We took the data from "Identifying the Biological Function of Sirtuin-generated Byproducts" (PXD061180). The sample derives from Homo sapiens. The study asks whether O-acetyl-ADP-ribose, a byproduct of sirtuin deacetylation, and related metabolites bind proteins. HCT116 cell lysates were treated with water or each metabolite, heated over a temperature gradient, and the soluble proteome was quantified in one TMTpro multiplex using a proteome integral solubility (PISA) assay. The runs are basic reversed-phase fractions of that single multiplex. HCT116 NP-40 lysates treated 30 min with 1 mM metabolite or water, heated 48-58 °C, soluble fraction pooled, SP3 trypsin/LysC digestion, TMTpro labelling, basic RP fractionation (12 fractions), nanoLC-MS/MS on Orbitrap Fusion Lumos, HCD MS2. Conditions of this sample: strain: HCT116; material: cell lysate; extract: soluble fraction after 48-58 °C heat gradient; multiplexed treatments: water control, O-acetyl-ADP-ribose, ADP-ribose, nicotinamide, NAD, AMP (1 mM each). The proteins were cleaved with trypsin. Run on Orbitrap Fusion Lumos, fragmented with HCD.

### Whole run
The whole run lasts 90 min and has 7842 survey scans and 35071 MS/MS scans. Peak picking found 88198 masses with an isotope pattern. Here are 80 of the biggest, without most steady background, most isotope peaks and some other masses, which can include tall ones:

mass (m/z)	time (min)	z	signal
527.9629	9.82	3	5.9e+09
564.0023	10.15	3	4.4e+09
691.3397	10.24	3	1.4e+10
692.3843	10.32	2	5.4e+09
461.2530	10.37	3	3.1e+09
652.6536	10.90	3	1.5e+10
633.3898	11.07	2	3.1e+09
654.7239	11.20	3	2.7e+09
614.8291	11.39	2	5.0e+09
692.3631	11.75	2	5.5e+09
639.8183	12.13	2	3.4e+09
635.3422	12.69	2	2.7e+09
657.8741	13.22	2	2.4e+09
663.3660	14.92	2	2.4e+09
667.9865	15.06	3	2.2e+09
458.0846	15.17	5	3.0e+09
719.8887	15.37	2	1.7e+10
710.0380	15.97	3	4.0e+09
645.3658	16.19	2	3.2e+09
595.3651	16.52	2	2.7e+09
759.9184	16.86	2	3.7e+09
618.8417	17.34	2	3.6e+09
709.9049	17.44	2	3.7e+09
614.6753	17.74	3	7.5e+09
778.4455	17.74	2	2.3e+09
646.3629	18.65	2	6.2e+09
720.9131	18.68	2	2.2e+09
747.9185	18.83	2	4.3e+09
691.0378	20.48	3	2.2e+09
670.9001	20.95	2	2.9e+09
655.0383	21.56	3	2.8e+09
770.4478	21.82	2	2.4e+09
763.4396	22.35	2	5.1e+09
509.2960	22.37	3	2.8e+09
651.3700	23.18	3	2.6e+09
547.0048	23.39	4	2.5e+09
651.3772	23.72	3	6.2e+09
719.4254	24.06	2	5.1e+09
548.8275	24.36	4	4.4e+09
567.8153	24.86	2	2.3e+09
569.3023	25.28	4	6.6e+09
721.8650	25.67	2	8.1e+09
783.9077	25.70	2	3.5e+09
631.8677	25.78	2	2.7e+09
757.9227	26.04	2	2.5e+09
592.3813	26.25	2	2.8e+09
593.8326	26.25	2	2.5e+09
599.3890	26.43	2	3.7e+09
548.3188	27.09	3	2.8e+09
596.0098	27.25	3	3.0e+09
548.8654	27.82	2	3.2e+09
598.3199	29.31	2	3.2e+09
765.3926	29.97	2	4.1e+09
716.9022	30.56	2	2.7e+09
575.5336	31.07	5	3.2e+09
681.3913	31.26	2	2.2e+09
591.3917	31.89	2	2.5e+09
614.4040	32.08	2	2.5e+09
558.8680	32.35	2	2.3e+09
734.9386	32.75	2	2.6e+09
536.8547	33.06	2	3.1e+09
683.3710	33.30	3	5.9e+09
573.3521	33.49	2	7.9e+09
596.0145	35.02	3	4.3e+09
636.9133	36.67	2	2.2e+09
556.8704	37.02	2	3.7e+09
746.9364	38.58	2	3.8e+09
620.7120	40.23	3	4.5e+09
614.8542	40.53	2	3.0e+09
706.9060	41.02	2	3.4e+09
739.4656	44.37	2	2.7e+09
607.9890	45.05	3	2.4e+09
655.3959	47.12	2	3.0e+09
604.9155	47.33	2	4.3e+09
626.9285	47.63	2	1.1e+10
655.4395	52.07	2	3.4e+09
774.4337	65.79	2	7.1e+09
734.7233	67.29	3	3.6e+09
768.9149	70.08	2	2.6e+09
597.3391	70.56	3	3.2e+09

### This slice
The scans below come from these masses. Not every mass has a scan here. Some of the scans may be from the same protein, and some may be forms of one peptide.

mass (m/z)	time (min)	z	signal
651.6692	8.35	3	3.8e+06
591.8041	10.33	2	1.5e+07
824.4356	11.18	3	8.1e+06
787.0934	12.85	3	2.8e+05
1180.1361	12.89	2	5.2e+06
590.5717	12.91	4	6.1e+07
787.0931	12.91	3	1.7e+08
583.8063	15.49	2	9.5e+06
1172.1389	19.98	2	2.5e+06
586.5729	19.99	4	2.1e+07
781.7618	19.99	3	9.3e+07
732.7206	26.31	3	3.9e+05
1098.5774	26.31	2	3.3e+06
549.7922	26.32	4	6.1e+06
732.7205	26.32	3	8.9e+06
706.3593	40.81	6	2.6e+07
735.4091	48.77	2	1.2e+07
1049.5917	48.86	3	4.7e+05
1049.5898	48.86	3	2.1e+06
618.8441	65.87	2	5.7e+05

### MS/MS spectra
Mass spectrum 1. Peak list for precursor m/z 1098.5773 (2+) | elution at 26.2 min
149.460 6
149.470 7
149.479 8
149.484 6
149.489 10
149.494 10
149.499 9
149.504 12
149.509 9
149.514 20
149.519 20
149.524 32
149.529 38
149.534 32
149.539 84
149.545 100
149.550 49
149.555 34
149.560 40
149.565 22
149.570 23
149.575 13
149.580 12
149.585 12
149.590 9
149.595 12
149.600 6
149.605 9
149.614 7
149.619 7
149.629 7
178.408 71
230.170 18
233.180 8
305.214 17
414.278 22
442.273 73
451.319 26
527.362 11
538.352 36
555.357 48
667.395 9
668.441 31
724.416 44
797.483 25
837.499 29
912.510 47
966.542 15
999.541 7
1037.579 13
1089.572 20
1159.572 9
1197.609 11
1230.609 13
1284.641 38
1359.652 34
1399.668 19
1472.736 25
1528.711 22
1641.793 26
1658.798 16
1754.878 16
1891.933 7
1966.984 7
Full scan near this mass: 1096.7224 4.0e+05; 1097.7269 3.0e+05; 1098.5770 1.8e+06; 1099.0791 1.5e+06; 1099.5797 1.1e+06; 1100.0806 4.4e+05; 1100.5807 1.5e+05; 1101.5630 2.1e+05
Rank 1: [TMTpro]-HILEDSC[Carbamidomethyl]AELGESK[TMTpro]
Estimated confidence: confident, 99%
Source protein: Splicing regulator SDE2 (SDE2, Q6IQ49)
Interpreted peaks: 305.214 tag ion; 414.278 a1; 442.273 b1; 451.319 y1; 527.362 a2; 538.352 y2; 555.357 b2; 667.395 y3; 668.441 b3; 724.416 y4; 797.483 b4; 837.499 y5; 912.510 b5; 966.542 y6; 999.541 b6; 1037.579 y7; 1089.572 precursor-H2O++; 1159.572 b7; 1197.609 y8; 1230.609 b8; 1284.641 y9; 1359.652 b9; 1399.668 y10; 1472.736 b10; 1528.711 y11; 1641.793 y12; 1658.798 b12; 1754.878 y13

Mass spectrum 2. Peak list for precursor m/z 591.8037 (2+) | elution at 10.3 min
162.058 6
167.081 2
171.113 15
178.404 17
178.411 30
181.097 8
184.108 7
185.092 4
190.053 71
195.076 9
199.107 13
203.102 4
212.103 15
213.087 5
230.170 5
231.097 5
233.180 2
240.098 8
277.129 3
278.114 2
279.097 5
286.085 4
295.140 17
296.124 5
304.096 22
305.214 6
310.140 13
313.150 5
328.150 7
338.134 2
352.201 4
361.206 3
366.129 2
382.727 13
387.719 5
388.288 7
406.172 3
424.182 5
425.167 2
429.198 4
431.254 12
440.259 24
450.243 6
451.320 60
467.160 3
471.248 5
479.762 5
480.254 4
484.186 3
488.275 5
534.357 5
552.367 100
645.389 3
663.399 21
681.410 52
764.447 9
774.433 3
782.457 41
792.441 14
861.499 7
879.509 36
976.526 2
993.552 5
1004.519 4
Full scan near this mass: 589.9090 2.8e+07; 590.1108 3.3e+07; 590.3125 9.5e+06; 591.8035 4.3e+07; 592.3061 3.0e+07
Rank 1: [Acetyl]-M[Oxidation]NPTETK[TMTpro]
Estimated confidence: confident, 99%
Source protein: Calpastatin (CAST, P20810)
Interpreted peaks: 162.058 a1; 171.113 int PT-CO; 181.097 int PT-H2O; 184.108 int NP-CO; 190.053 b1; 199.107 int PT; 203.102 int TE-CO; 212.103 int NP; 213.087 int TE-H2O; 231.097 int TE; 240.098 b2-CH4SO; 286.085 b2-H2O; 295.140 int NPT-H2O; 304.096 b2; 305.214 tag ion; 310.140 int PTE-H2O; 313.150 int NPT; 328.150 int PTE; 382.727 y4-H2O++; 429.198 int PTET; 431.254 y5-H2O++; 440.259 y5++; 451.320 y1; 484.186 b4-H2O; 488.275 y6-H2O++; 534.357 y2-H2O; 552.367 y2; 663.399 y3-H2O; 681.410 y3; 764.447 y4-H2O; 782.457 y4; 861.499 y5-H2O; 879.509 y5; 976.526 y6-NH3; 993.552 y6

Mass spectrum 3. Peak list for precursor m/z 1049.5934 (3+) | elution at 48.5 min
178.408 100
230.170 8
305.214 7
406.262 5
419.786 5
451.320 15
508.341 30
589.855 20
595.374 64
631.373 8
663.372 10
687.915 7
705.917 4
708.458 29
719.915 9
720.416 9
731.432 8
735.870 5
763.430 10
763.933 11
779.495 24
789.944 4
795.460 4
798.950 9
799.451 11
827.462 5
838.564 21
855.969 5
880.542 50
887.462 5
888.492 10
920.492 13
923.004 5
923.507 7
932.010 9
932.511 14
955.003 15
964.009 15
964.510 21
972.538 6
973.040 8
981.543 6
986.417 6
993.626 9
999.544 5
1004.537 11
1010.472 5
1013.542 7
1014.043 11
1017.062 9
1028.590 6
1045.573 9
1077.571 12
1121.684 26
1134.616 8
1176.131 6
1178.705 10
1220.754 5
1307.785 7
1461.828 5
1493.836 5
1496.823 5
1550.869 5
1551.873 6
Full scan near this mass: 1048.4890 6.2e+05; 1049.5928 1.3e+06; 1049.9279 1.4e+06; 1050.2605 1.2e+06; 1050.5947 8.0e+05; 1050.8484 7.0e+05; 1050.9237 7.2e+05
Rank 1: [TMTpro]-TK[TMTpro]PQDM[Oxidation]ISAGGESVAGITAISGK[TMTpro]
Estimated confidence: confident, 99%
Source protein: Calpastatin (CAST, P20810)
Interpreted peaks: 305.214 tag ion; 406.262 b1; 419.786 b2++; 451.320 y1; 508.341 y2; 589.855 b5++; 595.374 y3; 663.372 b6++; 708.458 y4; 719.915 b7++; 720.416 b7++ isotope; 763.430 b8++; 763.933 b8++ isotope; 779.495 y5; 789.944 b9-H2O++; 798.950 b9++; 799.451 b9++ isotope; 827.462 b10++; 838.564 b2; 855.969 b11++; 880.542 y6; 920.492 b12++; 955.003 b13-H2O++; 964.009 b13++; 964.510 b13++ isotope; 993.626 y7; 1004.537 b14-H2O++; 1013.542 b14++; 1014.043 b14++ isotope; 1077.571 b16++; 1121.684 y9; 1176.131 b18-NH3++; 1178.705 b5; 1220.754 y10; 1307.785 y11; 1550.869 y14; 1551.873 y14 isotope

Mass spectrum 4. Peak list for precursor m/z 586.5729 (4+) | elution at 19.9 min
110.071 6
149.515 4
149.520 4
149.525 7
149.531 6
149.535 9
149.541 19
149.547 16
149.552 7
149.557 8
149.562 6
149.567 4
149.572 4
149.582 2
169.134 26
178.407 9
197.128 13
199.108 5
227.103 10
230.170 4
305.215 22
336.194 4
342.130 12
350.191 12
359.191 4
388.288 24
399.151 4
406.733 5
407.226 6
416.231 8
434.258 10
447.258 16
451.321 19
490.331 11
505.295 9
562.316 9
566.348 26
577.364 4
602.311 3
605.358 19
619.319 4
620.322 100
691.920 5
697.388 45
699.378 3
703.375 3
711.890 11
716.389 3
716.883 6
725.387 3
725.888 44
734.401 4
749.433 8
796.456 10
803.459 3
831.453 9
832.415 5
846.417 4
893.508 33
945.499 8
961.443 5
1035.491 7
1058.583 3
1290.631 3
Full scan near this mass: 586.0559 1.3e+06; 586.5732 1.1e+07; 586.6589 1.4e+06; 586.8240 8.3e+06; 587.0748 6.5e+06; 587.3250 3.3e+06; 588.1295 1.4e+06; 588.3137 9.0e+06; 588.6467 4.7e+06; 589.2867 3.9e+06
Rank 1: [TMTpro]-EADPEDGK[TMTpro]PVMDK[TMTpro]
Estimated confidence: confident, 99%
Source protein: Calpastatin (CAST, P20810)
Interpreted peaks: 169.134 int PV-CO; 197.128 int PV; 199.108 int PE-CO; 227.103 int PE; 305.215 tag ion; 342.130 int DPE; 399.151 int PEDG; 434.258 b1; 447.258 y5++; 451.321 y1; 490.331 int GK[TMTpro]; 505.295 b2; 566.348 y2; 602.311 b3-H2O; 605.358 int DGK[TMTpro]; 620.322 b3; 691.920 y7++; 697.388 y3; 716.883 b8-H2O++; 725.888 b8++; 734.401 int EDGK[TMTpro]; 749.433 y8++; 796.456 y4; 831.453 int PEDGK[TMTpro]; 846.417 b5; 893.508 y5; 961.443 b6

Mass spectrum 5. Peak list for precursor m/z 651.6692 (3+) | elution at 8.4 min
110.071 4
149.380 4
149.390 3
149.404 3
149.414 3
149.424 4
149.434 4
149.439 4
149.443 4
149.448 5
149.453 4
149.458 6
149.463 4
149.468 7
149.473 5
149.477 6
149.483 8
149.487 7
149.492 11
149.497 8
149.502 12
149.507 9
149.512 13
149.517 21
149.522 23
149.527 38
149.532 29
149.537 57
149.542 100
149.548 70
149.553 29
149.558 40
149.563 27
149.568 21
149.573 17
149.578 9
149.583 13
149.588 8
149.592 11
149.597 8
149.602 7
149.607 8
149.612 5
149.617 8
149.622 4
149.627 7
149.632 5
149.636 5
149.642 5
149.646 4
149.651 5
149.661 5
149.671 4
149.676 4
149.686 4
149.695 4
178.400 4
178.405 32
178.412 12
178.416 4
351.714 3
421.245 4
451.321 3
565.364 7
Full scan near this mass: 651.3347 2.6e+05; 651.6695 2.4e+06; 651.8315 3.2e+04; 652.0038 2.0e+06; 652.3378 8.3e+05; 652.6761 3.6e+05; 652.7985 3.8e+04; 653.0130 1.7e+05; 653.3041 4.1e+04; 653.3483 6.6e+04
Rank 1: [TMTpro]-QASDTGSNDAHNK[TMTpro]
Estimated confidence: fairly confident, 90%
Source protein: Calpastatin (CAST, P20810)
Interpreted peaks: 110.071 Imm-H; 351.714 y3++; 451.321 y1; 565.364 y2

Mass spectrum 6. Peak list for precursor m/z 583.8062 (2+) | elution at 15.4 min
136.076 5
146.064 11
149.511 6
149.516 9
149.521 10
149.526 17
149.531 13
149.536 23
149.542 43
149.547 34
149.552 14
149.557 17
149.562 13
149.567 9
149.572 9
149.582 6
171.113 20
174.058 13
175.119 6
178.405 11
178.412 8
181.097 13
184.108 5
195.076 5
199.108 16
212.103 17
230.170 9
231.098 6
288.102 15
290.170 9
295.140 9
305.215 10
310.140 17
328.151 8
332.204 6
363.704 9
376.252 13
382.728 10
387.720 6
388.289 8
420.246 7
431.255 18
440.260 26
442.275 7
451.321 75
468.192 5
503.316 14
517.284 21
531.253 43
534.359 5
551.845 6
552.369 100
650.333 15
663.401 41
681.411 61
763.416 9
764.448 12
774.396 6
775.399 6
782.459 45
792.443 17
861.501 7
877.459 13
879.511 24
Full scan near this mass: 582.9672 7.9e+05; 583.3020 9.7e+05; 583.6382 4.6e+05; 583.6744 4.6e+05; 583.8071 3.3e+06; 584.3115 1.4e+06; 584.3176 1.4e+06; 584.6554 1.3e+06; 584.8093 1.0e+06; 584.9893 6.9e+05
Compared with scan 2, this peptide measures about 16.00 Da lighter. Recurring here: that scan's y1, y2, y3, y4, y5 and y5++. Shifted by that mass: scan 2's b1 to 174.058, b2 to 288.102.
Rank 1: [Acetyl]-MNPTETK[TMTpro]
Estimated confidence: confident, 99%
Source protein: Calpastatin (CAST, P20810)
Interpreted peaks: 146.064 a1; 171.113 int PT-CO; 174.058 b1; 181.097 int PT-H2O; 184.108 int NP-CO; 199.108 int PT; 212.103 int NP; 231.098 int TE; 288.102 b2; 305.215 tag ion; 310.140 int PTE-H2O; 328.151 int PTE; 382.728 y4-H2O++; 431.255 y5-H2O++; 440.260 y5++; 451.321 y1; 468.192 b4-H2O; 534.359 y2-H2O; 552.369 y2; 663.401 y3-H2O; 681.411 y3; 764.448 y4-H2O; 782.459 y4; 861.501 y5-H2O; 879.511 y5

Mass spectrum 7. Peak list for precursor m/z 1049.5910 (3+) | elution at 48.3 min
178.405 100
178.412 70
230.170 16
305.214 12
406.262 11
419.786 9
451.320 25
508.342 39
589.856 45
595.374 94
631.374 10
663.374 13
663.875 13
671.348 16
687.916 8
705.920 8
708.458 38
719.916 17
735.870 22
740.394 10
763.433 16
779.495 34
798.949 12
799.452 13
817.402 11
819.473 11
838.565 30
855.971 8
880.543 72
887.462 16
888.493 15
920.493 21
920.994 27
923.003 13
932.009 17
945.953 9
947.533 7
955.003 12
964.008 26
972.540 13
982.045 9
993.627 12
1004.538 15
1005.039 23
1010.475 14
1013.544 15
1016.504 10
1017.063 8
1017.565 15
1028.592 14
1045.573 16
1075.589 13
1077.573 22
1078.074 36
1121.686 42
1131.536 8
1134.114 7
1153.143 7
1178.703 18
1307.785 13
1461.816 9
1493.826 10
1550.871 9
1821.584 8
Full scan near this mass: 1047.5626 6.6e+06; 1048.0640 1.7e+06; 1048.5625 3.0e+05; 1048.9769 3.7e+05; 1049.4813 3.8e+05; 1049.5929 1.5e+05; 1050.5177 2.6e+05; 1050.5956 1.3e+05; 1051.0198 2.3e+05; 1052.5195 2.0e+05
The same precursor as scan 3 and at about the same time. Shared peaks include that scan's y3, y4, y5, y6, y7, y9, y11 and y14.
Rank 1: [TMTpro]-TK[TMTpro]PQDM[Oxidation]ISAGGESVAGITAISGK[TMTpro]
Estimated confidence: confident, 99%
Source protein: Calpastatin (CAST, P20810)
Interpreted peaks: 305.214 tag ion; 406.262 b1; 419.786 b2++; 451.320 y1; 508.342 y2; 589.856 b5++; 595.374 y3; 663.374 b6++; 663.875 b6++ isotope; 708.458 y4; 719.916 b7++; 763.433 b8++; 779.495 y5; 798.949 b9++; 799.452 b9++ isotope; 838.565 b2; 855.971 b11++; 880.543 y6; 920.493 b12++; 920.994 b12++ isotope; 955.003 b13-H2O++; 964.008 b13++; 993.627 y7; 1004.538 b14-H2O++; 1005.039 b14-H2O++ isotope; 1013.544 b14++; 1077.573 b16++; 1078.074 b16++ isotope; 1121.686 y9; 1134.114 b17++; 1178.703 b5; 1307.785 y11; 1550.871 y14

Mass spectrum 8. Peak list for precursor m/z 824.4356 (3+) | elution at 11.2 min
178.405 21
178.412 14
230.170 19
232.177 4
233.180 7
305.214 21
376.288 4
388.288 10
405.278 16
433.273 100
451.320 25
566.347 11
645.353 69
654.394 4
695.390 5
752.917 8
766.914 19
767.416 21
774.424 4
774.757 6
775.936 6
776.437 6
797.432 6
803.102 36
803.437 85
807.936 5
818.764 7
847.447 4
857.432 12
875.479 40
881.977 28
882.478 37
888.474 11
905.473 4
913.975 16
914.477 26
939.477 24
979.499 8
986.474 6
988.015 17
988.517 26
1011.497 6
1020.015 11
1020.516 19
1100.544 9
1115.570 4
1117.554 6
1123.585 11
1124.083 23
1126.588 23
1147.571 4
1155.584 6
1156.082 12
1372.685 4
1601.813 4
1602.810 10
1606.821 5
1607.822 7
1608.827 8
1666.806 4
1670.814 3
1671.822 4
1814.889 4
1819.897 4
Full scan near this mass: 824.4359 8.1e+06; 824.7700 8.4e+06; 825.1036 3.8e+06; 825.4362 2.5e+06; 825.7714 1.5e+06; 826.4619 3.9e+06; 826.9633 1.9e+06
Rank 1: [TMTpro]-QPDPDENK[TMTpro]PM[Oxidation]EDK[TMTpro]
Estimated confidence: confident, 99%
Source protein: Calpastatin (CAST, P20810)
Interpreted peaks: 305.214 tag ion; 405.278 a1; 433.273 b1; 451.320 y1; 566.347 y2; 645.353 b3; 695.390 y3; 766.914 b8++; 767.416 b8++ isotope; 775.936 y8-CH4SO++; 776.437 y8-CH4SO++ isotope; 803.102 precursor-CH4SO+++; 803.437 precursor-CH4SO+++ isotope; 807.936 y8++; 818.764 precursor-NH3+++; 857.432 b5; 875.479 y5-CH4SO; 881.977 y10-CH4SO++; 882.478 y10-CH4SO++ isotope; 888.474 int PDENK[TMTpro]; 913.975 y10++; 914.477 y10++ isotope; 939.477 y5; 986.474 b6; 988.015 y12-CH4SO++; 988.517 y12-CH4SO++ isotope; 1011.497 y12-NH3++; 1020.015 y12++; 1020.516 y12++ isotope

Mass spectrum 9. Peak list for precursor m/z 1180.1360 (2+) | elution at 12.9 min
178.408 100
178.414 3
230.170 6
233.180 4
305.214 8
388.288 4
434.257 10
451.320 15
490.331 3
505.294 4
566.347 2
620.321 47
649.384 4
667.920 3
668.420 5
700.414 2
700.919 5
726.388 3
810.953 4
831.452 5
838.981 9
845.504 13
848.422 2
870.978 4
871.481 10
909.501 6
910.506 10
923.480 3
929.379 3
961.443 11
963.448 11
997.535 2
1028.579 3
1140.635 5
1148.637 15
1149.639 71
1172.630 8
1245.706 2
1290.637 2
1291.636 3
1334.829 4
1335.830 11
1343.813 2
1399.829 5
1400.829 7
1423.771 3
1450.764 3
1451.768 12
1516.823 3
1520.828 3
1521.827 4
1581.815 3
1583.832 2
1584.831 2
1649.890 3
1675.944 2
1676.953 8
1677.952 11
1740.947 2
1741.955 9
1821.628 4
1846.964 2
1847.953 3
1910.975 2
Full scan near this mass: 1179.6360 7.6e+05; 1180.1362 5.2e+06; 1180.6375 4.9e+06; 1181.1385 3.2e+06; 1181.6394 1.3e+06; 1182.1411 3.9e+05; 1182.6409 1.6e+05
Against scan 4, this peptide measures about 15.99 Da heavier. The peaks in common include that scan's b1, b2, b3, b6, y1 and y2. Shifted by that mass: scan 4's y5 to 909.501.
Rank 1: [TMTpro]-EADPEDGK[TMTpro]PVM[Oxidation]DK[TMTpro]
Estimated confidence: confident, 99%
Source protein: Calpastatin (CAST, P20810)
Interpreted peaks: 305.214 tag ion; 434.257 b1; 451.320 y1; 505.294 b2; 566.347 y2; 620.321 b3; 649.384 y3-CH4SO; 845.504 y5-CH4SO; 909.501 y5; 961.443 b6; 1334.829 y7-CH4SO; 1450.764 b8; 1675.944 y10-CH4SO

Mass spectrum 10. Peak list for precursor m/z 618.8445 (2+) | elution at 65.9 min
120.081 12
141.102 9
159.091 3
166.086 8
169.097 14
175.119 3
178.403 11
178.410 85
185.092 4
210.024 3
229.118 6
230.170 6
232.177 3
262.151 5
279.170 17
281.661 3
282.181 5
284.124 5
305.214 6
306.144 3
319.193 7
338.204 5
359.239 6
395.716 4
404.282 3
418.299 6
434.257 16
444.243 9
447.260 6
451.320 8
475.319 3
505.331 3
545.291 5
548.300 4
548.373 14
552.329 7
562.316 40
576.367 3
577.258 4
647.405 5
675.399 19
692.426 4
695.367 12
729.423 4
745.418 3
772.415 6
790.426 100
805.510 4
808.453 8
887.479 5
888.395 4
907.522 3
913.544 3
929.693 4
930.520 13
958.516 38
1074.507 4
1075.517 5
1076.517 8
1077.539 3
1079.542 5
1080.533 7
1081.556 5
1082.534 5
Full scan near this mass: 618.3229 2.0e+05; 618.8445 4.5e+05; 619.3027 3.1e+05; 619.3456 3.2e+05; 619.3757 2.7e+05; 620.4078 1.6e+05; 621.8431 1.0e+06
Rank 1: [TMTpro]-EQIDPALF
Estimated confidence: confident, 99%
Source protein: Splicing regulator SDE2 (SDE2, Q6IQ49)
Interpreted peaks: 120.081 Imm-F; 141.102 int PA-CO; 166.086 y1; 169.097 int PA; 229.118 int ID; 279.170 y2; 282.181 int PAL; 284.124 int DPA; 305.214 tag ion; 434.257 b1; 447.260 y4; 545.291 b2-NH3; 562.316 b2; 647.405 a3; 675.399 b3; 772.415 b4-H2O; 790.426 b4; 887.479 b5; 930.520 a6; 958.516 b6

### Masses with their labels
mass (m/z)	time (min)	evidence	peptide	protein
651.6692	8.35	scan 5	[TMTpro]-QASDTGSNDAHNK[TMTpro]	CAST
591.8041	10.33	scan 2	[Acetyl]-M[Oxidation]NPTETK[TMTpro]	CAST
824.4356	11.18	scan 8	[TMTpro]-QPDPDENK[TMTpro]PM[Oxidation]EDK[TMTpro]	CAST
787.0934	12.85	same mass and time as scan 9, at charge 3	[TMTpro]-EADPEDGK[TMTpro]PVM[Oxidation]DK[TMTpro]	CAST
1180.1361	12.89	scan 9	[TMTpro]-EADPEDGK[TMTpro]PVM[Oxidation]DK[TMTpro]	CAST
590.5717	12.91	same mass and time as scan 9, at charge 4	[TMTpro]-EADPEDGK[TMTpro]PVM[Oxidation]DK[TMTpro]	CAST
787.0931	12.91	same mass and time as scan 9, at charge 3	[TMTpro]-EADPEDGK[TMTpro]PVM[Oxidation]DK[TMTpro]	CAST
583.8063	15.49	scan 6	[Acetyl]-MNPTETK[TMTpro]	CAST
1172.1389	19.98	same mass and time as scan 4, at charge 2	[TMTpro]-EADPEDGK[TMTpro]PVMDK[TMTpro]	CAST
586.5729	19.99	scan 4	[TMTpro]-EADPEDGK[TMTpro]PVMDK[TMTpro]	CAST
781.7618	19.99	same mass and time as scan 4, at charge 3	[TMTpro]-EADPEDGK[TMTpro]PVMDK[TMTpro]	CAST
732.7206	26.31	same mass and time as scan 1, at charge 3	[TMTpro]-HILEDSC[Carbamidomethyl]AELGESK[TMTpro]	SDE2
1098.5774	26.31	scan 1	[TMTpro]-HILEDSC[Carbamidomethyl]AELGESK[TMTpro]	SDE2
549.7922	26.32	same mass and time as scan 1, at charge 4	[TMTpro]-HILEDSC[Carbamidomethyl]AELGESK[TMTpro]	SDE2
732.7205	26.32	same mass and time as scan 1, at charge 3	[TMTpro]-HILEDSC[Carbamidomethyl]AELGESK[TMTpro]	SDE2
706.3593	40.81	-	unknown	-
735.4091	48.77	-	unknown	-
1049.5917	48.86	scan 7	[TMTpro]-TK[TMTpro]PQDM[Oxidation]ISAGGESVAGITAISGK[TMTpro]	CAST
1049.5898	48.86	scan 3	[TMTpro]-TK[TMTpro]PQDM[Oxidation]ISAGGESVAGITAISGK[TMTpro]	CAST
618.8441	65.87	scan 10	[TMTpro]-EQIDPALF	SDE2

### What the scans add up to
- Scans 1 and 10: 2 peptides of Splicing regulator SDE2 (SDE2, Q6IQ49). These scans cover residues 292-305 and 435-442 of its 451 residues.
- Scans 2, 3, 4, 5, 6, 7, 8 and 9: 5 peptides of Calpastatin (CAST, P20810). These scans cover residues 1-7, 69-81, 101-123, 445-457 and 582-594 of its 708 residues.